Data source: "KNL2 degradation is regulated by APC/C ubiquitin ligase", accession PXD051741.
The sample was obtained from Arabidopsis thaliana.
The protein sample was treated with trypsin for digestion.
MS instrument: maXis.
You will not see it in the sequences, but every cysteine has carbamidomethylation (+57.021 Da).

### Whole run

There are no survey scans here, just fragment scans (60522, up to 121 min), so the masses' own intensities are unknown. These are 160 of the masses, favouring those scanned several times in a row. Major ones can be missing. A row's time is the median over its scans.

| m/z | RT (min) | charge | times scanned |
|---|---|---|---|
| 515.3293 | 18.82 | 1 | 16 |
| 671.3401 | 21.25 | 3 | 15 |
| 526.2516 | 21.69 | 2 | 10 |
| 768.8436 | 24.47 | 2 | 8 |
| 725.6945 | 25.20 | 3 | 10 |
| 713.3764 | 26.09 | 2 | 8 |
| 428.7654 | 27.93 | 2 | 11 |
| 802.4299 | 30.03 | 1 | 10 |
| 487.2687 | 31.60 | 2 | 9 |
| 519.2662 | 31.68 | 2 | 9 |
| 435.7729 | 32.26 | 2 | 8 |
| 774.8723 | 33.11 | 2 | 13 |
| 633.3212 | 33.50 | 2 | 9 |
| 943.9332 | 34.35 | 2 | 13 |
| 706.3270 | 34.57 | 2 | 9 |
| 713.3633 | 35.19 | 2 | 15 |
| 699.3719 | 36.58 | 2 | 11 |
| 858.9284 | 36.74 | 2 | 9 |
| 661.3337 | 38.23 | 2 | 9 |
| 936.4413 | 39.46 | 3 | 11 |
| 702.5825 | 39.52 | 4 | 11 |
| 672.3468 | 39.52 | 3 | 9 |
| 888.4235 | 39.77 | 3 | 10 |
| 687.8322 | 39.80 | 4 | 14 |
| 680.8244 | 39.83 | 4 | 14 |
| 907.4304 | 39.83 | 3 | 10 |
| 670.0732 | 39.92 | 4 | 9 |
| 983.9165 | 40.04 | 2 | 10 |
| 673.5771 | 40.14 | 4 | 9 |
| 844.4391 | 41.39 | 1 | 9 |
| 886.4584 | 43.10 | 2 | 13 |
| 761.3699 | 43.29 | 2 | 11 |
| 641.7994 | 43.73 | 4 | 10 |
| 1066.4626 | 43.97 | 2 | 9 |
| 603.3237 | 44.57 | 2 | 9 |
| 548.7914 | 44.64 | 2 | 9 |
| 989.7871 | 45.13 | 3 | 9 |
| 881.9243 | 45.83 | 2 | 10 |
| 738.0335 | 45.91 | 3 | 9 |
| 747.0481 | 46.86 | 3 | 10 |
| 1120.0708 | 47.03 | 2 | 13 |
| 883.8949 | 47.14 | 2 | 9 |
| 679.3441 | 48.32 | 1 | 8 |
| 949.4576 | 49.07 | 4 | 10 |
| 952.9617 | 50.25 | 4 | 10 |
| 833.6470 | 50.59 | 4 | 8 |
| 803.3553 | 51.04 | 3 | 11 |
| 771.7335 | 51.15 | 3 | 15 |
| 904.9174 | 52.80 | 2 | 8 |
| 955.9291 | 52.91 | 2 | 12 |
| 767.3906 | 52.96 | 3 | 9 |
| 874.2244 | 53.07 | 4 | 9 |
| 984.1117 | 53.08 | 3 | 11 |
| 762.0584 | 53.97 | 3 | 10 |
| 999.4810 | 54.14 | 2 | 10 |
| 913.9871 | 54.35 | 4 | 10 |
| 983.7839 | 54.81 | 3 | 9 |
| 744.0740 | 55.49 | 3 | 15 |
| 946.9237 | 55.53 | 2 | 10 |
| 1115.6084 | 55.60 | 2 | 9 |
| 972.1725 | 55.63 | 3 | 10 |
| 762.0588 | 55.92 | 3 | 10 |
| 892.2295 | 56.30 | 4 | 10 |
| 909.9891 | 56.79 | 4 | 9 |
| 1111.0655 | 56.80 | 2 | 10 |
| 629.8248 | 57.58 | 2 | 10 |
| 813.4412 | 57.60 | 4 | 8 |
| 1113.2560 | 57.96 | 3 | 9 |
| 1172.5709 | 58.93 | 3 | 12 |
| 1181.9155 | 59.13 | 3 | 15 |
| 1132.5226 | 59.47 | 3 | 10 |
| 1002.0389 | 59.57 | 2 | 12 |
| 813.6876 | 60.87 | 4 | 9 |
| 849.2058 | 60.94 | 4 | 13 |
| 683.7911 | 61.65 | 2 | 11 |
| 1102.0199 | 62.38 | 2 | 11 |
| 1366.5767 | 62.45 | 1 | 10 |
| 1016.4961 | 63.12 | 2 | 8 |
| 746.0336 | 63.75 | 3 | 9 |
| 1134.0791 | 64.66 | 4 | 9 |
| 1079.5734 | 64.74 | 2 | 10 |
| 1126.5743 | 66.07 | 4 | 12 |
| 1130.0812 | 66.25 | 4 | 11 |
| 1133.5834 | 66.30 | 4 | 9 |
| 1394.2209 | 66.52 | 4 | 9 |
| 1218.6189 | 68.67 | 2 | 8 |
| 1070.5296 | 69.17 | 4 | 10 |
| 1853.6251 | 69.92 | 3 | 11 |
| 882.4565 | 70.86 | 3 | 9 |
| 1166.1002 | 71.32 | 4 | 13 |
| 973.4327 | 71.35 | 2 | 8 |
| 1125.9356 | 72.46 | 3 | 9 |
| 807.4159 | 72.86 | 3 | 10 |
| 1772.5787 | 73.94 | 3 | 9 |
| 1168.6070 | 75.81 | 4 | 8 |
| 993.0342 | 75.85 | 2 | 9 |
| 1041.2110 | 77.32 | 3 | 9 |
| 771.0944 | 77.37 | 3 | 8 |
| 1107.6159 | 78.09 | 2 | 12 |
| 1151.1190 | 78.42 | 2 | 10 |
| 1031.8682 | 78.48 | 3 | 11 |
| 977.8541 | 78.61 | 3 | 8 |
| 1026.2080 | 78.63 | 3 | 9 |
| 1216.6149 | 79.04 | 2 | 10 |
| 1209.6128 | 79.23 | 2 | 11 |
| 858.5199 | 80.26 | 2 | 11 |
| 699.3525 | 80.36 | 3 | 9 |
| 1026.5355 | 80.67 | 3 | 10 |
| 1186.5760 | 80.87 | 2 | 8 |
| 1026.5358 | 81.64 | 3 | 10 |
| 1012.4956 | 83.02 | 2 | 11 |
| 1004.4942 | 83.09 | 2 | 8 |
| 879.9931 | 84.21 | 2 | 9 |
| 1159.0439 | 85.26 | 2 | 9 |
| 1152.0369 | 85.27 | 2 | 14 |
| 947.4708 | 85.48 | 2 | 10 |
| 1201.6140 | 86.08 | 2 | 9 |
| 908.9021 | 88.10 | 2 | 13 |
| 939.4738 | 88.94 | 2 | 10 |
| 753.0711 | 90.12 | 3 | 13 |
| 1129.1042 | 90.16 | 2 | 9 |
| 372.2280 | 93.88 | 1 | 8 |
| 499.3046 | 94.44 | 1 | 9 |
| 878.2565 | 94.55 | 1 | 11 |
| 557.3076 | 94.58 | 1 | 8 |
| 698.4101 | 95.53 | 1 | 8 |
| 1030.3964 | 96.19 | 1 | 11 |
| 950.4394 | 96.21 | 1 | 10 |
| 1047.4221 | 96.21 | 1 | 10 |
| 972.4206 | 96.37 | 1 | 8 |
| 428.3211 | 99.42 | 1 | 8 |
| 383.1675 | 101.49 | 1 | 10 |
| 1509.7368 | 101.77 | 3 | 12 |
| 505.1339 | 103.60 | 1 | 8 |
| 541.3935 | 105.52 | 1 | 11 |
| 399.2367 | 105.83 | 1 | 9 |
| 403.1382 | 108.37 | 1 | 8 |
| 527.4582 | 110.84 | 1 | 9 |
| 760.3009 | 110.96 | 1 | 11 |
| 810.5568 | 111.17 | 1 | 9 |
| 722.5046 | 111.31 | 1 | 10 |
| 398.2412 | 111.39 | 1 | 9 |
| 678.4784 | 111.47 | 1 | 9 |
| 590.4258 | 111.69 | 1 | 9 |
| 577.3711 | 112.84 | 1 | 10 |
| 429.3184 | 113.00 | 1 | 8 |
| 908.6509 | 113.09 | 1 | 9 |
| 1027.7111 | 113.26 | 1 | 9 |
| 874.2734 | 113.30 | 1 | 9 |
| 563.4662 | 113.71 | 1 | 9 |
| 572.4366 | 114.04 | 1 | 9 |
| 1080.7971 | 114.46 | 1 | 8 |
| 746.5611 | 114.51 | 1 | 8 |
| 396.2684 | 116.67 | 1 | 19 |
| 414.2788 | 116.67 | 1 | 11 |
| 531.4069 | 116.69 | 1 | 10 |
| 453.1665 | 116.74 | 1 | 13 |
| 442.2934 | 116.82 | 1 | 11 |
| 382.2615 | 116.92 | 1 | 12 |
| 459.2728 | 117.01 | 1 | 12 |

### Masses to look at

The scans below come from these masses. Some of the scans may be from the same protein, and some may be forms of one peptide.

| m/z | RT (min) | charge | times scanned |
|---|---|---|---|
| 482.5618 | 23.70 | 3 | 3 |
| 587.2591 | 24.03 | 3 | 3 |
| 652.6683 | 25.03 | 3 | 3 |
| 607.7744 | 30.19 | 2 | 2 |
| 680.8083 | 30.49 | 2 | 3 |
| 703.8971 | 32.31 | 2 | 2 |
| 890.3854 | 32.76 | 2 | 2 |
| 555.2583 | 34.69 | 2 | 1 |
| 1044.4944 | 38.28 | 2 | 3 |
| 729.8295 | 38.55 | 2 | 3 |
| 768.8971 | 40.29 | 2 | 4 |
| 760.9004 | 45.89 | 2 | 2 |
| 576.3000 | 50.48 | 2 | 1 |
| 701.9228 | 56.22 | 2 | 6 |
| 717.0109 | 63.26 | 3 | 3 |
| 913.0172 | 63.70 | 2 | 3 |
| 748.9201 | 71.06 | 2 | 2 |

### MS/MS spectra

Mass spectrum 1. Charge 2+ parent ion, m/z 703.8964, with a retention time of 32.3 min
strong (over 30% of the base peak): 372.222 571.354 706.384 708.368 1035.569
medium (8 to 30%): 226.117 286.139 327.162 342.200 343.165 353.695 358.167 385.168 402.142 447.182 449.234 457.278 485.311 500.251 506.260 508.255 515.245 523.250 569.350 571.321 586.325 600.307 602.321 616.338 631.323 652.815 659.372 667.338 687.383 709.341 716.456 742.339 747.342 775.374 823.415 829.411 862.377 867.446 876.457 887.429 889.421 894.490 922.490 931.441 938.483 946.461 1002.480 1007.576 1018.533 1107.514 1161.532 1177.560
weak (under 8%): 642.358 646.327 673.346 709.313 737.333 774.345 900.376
What each peak is: y3 (372.222), y4 (485.311), b7 (823.415), a8 (894.490), b8 (922.490), a9 (1007.576), b9-NH3 (1018.533), b9 (1035.569)
Possible sequences:
1) GFDLRPHVLPQK - 90%
Protein: Uncharacterized protein (AXX17_At3g44550, A0A178V8C7)

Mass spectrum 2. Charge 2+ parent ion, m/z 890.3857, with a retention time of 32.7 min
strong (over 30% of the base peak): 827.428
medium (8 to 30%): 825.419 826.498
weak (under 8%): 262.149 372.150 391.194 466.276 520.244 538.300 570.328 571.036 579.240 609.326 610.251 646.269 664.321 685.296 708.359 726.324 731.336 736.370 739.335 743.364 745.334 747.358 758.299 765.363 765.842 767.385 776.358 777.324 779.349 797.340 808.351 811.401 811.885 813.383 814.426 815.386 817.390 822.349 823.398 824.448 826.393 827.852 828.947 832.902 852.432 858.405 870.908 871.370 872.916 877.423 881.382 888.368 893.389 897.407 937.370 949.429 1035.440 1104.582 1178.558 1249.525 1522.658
What each peak is: y3 (391.194), b6 (646.269), b7 (745.334), b8-H2O (826.393), prec-H2O++ (881.382), y8 (1035.440), y10 (1249.525)
Possible sequences:
1) EKDSADVVDWEDSER - 90%
Protein: Uncharacterized protein (AXX17_At3g44550, A0A178V8C7)

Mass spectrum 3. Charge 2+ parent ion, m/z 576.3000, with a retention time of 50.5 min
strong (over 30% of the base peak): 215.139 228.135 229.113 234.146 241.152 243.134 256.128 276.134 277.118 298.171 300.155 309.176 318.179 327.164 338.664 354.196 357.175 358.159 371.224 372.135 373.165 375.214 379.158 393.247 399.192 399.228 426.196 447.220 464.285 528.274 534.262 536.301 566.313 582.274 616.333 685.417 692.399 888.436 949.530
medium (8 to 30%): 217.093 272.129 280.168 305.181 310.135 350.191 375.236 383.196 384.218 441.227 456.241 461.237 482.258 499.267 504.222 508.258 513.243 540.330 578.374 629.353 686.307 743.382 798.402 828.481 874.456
What each peak is: none
Possible sequences: no reliable match

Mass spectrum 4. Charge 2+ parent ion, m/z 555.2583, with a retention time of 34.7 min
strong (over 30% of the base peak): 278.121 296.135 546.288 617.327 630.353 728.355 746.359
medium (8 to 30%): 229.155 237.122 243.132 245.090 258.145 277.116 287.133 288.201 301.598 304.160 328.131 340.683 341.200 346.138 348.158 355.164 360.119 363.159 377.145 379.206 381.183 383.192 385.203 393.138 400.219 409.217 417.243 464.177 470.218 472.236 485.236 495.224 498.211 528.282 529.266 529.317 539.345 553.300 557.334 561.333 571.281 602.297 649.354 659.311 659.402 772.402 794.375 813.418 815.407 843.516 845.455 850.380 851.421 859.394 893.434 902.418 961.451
What each peak is: y2-NH3 (287.133), y2 (304.160), b3-H2O (346.138), y3-NH3 (400.219), y3 (417.243), y4-H2O (528.282), y4-NH3 (529.266), y4 (546.288), y5 (617.327), y6-H2O (728.355), y6 (746.359), y7 (893.434)
Possible sequences:
1) ESFEAELER - 99%
Protein: Uncharacterized protein (AXX17_At3g44550, A0A178V8C7)

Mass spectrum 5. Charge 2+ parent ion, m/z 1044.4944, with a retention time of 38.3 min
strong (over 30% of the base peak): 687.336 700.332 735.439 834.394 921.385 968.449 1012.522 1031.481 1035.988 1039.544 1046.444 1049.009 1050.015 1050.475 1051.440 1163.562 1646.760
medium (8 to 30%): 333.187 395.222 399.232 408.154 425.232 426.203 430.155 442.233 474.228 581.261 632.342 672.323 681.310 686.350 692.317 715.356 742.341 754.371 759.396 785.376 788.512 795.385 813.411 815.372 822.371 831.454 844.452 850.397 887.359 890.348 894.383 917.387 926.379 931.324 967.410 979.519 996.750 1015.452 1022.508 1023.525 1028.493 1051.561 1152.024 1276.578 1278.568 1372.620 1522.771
What each peak is: y3 (333.187), b4 (442.233), b6-H2O (681.310), y6 (692.317), b7-NH3 (795.385), y14-NH3++ (815.372), y15-H2O++ (850.397), y8 (921.385), b9-NH3 (1022.508), prec-NH3++ (1035.988), b9 (1039.544), y11 (1276.578), y12-NH3 (1372.620), y14 (1646.760)
Possible sequences:
1) QEIAEQLNLQDNETEASR - 90%
Protein: AP-3 complex subunit delta (DELTA-ADR, Q9C744)

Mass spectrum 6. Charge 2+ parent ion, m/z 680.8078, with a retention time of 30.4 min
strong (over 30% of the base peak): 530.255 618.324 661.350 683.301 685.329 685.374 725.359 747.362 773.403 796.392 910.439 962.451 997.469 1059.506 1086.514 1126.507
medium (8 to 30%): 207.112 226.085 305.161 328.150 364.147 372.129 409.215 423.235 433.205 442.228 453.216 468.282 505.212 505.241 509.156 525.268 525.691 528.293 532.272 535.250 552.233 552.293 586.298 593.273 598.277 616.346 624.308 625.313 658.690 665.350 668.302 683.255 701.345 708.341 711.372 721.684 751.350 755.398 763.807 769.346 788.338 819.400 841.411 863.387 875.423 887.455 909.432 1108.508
What each peak is: a2 (207.112), b3 (364.147), y3 (409.215), y5 (624.308), y6-NH3 (708.341), y6 (725.359), y7 (796.392), y8 (910.439), y9 (997.469), y10-H2O (1108.508), y10 (1126.507)
Possible sequences:
1) SFESNATSQFSR - 99%
Protein: Uncharacterized protein (AXX17_At3g44550, A0A178V8C7)

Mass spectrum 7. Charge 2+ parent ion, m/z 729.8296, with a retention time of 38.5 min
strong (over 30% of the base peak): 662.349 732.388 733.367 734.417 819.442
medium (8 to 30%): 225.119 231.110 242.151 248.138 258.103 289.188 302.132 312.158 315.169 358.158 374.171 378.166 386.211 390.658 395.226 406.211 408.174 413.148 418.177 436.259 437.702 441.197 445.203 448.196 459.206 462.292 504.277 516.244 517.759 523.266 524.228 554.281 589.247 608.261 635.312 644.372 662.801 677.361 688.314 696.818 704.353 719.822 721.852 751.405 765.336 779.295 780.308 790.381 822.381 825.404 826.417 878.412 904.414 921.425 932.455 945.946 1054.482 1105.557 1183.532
What each peak is: a2 (248.138), y3 (289.188), y4 (436.259), y6 (662.349), b6-H2O (779.295), y7 (825.404), y9 (1054.482), y10 (1183.532)
Possible sequences:
1) QFEDNYPEFAAK - 99%
Protein: Patellin-1 (PATL1, Q56WK6)

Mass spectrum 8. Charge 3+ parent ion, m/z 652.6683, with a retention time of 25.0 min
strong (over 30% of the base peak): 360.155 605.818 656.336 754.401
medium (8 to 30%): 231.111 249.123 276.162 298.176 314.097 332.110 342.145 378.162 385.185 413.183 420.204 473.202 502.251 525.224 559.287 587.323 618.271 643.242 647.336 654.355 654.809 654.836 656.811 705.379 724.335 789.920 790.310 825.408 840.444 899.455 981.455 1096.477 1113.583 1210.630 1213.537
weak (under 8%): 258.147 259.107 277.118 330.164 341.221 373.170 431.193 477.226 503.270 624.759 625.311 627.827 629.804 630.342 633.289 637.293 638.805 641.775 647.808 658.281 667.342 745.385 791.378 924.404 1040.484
What each peak is: a2 (249.123), y2-H2O (258.147), b2-H2O (259.107), b2 (277.118), internal PVT (298.176), b3-H2O (360.155), b3 (378.162), b4-H2O (431.193), y4 (502.251), y10++ (605.818), y5 (630.342), y11-H2O++ (647.336), y11++ (656.336), y13++ (754.401), y14++ (789.920), b8-H2O (825.408), y15++ (840.444), y9 (1113.583), y10 (1210.630)
Possible sequences:
1) EFTAPVTPPKEEKPEEK - 99%
Protein: a variant or close relative of Patellin-1 (PATL1, Q56WK6)

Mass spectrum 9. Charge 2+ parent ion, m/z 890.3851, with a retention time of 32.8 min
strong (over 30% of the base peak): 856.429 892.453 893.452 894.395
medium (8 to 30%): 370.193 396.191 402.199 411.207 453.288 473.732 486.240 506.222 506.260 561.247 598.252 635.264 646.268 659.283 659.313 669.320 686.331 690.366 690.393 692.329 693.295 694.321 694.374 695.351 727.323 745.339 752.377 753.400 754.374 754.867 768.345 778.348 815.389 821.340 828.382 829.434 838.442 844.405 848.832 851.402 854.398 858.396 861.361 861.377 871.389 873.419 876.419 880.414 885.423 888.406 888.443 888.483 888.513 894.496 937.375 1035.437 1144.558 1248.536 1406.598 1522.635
Same precursor as scan 2 and at about the same time. The peaks in common include scan 2's b6, b7 and y8.
What each peak is: y4 (506.222), y5 (635.264), b6 (646.268), b7-H2O (727.323), b7 (745.339), y6 (821.340), b8 (844.405), y8 (1035.437), y13 (1522.635)
Possible sequences:
1) EKDSADVVDWEDSER - 90%
Protein: Uncharacterized protein (AXX17_At3g44550, A0A178V8C7)

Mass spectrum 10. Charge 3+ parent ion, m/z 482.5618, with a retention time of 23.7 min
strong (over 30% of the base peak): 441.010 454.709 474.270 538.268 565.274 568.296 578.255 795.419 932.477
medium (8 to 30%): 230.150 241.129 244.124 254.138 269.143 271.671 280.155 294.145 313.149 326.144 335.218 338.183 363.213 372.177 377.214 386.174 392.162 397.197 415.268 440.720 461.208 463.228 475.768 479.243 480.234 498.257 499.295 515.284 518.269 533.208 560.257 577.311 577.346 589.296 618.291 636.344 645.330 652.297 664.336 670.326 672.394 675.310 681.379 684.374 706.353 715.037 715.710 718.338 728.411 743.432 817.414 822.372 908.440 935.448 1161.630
What each peak is: y2-CH4SO (230.150), y2 (294.145), b3-H2O (313.149), b7++ (397.197), b8++ (454.709), y4-CH4SO (474.270), y4 (538.268), b5 (565.274), y5-CH4SO (589.296), a6 (636.344), b6 (664.336), y6-CH4SO (718.338)
Possible sequences:
1) SDKPHVEDPFM[Oxidation]K - 90%
Protein: Uncharacterized protein (AXX17_At3g44550, A0A178V8C7)

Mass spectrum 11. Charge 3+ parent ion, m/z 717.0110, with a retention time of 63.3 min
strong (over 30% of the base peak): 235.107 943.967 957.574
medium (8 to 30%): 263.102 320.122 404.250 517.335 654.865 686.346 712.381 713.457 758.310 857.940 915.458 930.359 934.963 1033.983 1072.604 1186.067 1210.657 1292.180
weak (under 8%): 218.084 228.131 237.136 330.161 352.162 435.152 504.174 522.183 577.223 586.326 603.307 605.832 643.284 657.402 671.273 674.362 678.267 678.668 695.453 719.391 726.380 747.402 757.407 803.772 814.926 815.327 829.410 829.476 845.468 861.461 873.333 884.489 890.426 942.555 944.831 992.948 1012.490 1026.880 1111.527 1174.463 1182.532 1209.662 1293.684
What each peak is: a2 (235.107), internal VH (237.136), b2 (263.102), b3 (320.122), internal DVH (352.162), y4 (404.250), b4 (435.152), b5-H2O (504.174), y5 (517.335), b5 (522.183), y12++ (654.865), y19+++ (678.668), y7-H2O (695.453), y13++ (712.381), y7 (713.457), b14-H2O++ (758.310), y16++ (857.940), y17++ (915.458), y18-H2O++ (934.963), y18++ (943.967), y9 (957.574), b19-H2O++ (992.948), y10 (1072.604), y11 (1209.662)
Possible sequences:
1) DFGDSGFDVHDPFPVLGVTK - 99%
Protein: Uncharacterized protein (AXX17_At3g44550, A0A178V8C7)

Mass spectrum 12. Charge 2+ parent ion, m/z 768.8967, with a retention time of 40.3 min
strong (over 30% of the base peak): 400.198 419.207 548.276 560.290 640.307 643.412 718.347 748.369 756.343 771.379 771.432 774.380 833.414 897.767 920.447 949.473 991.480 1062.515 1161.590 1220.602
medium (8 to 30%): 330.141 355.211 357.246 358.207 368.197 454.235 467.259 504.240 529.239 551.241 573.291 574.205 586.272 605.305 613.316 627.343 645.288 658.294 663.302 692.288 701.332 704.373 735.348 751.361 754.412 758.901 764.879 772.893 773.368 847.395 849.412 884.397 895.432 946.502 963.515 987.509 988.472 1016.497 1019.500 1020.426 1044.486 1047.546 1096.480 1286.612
What each peak is: y3 (419.207), b6-H2O (573.291), y5 (605.305), b7 (704.373), y7 (833.414), y8 (946.502), y9 (1047.546)
Possible sequences:
1) ITTSSTLDLSVPM[Oxidation]R - 90%
Protein: Uncharacterized protein (AXX17_At3g44550, A0A178V8C7)

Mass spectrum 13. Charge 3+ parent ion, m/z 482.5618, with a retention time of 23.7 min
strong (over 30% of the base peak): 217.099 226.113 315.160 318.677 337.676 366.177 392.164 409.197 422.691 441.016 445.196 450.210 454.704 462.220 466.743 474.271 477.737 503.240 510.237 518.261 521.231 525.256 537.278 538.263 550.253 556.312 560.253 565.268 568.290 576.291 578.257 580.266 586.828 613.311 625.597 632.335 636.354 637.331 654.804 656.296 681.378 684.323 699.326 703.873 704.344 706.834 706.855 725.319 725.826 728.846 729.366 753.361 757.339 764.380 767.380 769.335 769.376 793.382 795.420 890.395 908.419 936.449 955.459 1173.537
The same precursor as scan 10 and at about the same time. Recurring here: that scan's b5, b8++ and y4.
What each peak is: b8++ (454.704), y4-CH4SO (474.271), b9++ (503.240), y4-NH3 (521.231), a5 (537.278), y4 (538.263), b5 (565.268), y10-H2O++ (613.311), b7 (793.382), b8-H2O (890.395), b8 (908.419)
Possible sequences:
1) SDKPHVEDPFM[Oxidation]K - 90%
Protein: Uncharacterized protein (AXX17_At3g44550, A0A178V8C7)

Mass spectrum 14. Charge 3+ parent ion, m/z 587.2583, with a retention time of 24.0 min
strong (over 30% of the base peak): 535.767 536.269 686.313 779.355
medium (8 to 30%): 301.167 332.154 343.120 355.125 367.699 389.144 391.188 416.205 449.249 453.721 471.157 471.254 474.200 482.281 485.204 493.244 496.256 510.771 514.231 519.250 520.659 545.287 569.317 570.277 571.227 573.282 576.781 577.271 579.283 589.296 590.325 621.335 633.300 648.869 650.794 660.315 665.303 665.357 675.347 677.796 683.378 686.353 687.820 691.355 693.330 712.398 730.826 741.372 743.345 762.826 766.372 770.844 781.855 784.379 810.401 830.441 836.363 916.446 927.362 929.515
What each peak is: b3 (389.144), y4 (482.281), y9++ (535.767), y9++ isotope (536.269), y5 (569.317), y11++ (650.794), y12-NH3++ (677.796), y12++ (686.313), y13-NH3++ (770.844), y13++ (779.355)
Possible sequences:
1) SDWADDERDTSHGLR - 99%
Protein: Uncharacterized protein (AXX17_At3g44550, A0A178V8C7)

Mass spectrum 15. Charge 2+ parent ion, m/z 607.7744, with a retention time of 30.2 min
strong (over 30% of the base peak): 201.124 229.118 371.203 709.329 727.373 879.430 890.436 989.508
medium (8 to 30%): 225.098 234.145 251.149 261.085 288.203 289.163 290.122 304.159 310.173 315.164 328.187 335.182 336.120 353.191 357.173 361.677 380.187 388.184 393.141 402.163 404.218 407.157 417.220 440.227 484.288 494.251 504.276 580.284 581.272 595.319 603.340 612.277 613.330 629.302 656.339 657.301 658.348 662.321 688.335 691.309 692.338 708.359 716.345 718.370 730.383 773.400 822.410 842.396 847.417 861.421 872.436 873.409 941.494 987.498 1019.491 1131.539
What each peak is: y2 (289.163), b3 (336.120), b4 (393.141), y3 (417.220), y4 (580.284), y5-H2O (691.309), y5 (709.329), y6 (822.410), y7-H2O (861.421), y7 (879.430)
Possible sequences:
1) DGYGIEYQNR - 99%
Protein: Uncharacterized protein (AXX17_At3g44550, A0A178V8C7)

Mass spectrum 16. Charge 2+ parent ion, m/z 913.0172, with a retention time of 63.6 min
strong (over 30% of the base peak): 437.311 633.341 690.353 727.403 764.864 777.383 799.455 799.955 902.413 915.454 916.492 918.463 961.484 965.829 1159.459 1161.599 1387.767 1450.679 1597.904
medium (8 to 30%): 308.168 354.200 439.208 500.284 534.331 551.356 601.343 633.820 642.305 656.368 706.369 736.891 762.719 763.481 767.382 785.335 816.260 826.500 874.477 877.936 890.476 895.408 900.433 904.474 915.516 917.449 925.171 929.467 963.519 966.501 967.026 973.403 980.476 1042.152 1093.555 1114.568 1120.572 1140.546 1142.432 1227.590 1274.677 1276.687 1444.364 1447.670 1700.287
What each peak is: internal PLLL (437.311), b5-NH3 (534.331), b5 (551.356), y15++ (799.455), y15++ isotope (799.955), y9 (961.484), y11 (1161.599), y12 (1274.677), b12-H2O (1276.687), y13 (1387.767), y15 (1597.904)
Possible sequences:
1) QVPLLLSIGEEDTALVK - 90%
Protein: Protein VACUOLELESS1 (VCL1, Q93VQ0)

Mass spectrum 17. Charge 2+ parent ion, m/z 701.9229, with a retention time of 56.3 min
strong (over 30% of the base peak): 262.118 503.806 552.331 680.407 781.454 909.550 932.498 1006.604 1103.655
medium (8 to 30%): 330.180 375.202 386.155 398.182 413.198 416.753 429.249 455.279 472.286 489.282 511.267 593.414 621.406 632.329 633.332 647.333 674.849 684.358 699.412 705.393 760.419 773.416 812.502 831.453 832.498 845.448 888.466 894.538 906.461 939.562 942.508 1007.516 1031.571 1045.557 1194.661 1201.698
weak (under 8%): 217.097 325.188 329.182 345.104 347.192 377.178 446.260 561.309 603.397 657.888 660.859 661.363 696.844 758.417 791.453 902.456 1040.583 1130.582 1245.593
What each peak is: internal PLN (325.188), y8++ (455.279), y4 (472.286), y9++ (503.806), y10++ (552.331), y6 (699.412), y7 (812.502), y8 (909.550), y9 (1006.604), y10 (1103.655)
Possible sequences:
1) LSVPPPLNLPSLR - 99%
Protein: Uncharacterized protein (AXX17_At3g44550, A0A178V8C7)

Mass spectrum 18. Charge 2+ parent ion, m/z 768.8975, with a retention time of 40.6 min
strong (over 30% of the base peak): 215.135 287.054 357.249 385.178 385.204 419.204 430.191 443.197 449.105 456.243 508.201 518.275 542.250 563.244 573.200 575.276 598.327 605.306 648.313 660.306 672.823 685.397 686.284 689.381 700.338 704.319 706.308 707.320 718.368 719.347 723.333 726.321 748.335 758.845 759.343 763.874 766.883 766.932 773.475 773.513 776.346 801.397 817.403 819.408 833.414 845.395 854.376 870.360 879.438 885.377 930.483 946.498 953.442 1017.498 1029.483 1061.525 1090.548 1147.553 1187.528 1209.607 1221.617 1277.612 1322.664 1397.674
The same precursor as scan 12 and at about the same time. Recurring here: scan 12's y3, y5, y7 and y8.
What each peak is: b2 (215.135), b4-H2O (385.204), y3 (419.204), y4 (518.275), y5 (605.306), b8-H2O (801.397), b8 (819.408), y7 (833.414), y8 (946.498), y11 (1221.617), y12 (1322.664)
Possible sequences:
1) ITTSSTLDLSVPM[Oxidation]R - 99%
Protein: Uncharacterized protein (AXX17_At3g44550, A0A178V8C7)

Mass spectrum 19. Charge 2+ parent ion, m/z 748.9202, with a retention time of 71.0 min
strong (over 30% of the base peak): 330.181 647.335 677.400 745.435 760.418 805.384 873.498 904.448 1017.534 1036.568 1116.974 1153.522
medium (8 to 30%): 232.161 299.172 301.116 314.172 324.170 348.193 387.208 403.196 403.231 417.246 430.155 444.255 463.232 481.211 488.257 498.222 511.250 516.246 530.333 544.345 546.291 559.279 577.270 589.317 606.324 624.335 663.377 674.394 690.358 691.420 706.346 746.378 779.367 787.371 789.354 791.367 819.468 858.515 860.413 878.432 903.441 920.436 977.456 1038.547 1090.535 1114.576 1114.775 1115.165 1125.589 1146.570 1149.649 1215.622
What each peak is: y6++ (324.170), b3-H2O (330.181), b3 (348.193), y5 (546.291), b5-H2O (606.324), b5 (624.335), y6 (647.335), y7 (760.418), y8 (873.498), y9 (1036.568), y10 (1149.649)
Possible sequences:
1) LSFLYLITGNLDK - 99%
Protein: Coatomer subunit alpha-1 (At1g62020, Q94A40) (or a close relative)

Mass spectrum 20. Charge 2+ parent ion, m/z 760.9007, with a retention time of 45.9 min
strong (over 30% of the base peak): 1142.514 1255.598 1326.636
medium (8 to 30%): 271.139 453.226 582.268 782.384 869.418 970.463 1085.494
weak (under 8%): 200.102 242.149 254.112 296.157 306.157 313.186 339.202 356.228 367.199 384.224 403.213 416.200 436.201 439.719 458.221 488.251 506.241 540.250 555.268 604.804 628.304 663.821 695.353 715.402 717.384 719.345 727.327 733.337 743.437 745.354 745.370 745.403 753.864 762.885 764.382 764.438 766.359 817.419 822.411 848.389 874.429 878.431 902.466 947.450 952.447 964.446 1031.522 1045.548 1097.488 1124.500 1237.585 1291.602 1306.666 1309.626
What each peak is: y2 (306.157), b4 (403.213), y13-H2O++ (695.353), y7 (817.419), y12 (1306.666)
Possible sequences:
1) ITTSSTLDLSVPMR - 90%
Protein: Uncharacterized protein (AXX17_At3g44550, A0A178V8C7)

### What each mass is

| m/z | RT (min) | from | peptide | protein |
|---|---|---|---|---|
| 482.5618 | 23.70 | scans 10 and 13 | SDKPHVEDPFM[Oxidation]K | Uncharacterized protein (A0A178V8C7) |
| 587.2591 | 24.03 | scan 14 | SDWADDERDTSHGLR | Uncharacterized protein (A0A178V8C7) |
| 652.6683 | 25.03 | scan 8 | EFTAPVTPPKEEKPEEK | a variant or close relative of PATL1 |
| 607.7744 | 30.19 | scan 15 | DGYGIEYQNR | Uncharacterized protein (A0A178V8C7) |
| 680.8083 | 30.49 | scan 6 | SFESNATSQFSR | Uncharacterized protein (A0A178V8C7) |
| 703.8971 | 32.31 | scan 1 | GFDLRPHVLPQK | Uncharacterized protein (A0A178V8C7) |
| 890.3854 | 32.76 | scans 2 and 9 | EKDSADVVDWEDSER | Uncharacterized protein (A0A178V8C7) |
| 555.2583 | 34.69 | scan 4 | ESFEAELER | Uncharacterized protein (A0A178V8C7) |
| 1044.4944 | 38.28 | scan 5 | QEIAEQLNLQDNETEASR | DELTA-ADR |
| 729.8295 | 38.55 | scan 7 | QFEDNYPEFAAK | PATL1 |
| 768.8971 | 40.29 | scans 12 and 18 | ITTSSTLDLSVPM[Oxidation]R | Uncharacterized protein (A0A178V8C7) |
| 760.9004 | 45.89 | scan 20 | ITTSSTLDLSVPMR | Uncharacterized protein (A0A178V8C7) |
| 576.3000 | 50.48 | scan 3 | not assigned | - |
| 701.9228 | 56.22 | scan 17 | LSVPPPLNLPSLR | Uncharacterized protein (A0A178V8C7) |
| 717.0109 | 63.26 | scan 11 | DFGDSGFDVHDPFPVLGVTK | Uncharacterized protein (A0A178V8C7) |
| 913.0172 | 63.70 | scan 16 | QVPLLLSIGEEDTALVK | VCL1 |
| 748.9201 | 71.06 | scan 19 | LSFLYLITGNLDK | At1g62020 (or a close relative) |

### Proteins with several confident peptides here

- Scans 1, 2, 4, 6, 9, 10, 11, 12, 13, 14, 15, 17, 18 and 20: 10 peptides of Uncharacterized protein (AXX17_At3g44550, A0A178V8C7). These scans cover residues 78-90, 282-296, 314-325, 440-449, 457-488, 505-513, 643-657 and 662-687 of its 2221 residues.
- Scans 7 and 8: 2 peptides of Patellin-1 (PATL1, Q56WK6) or of its close relatives.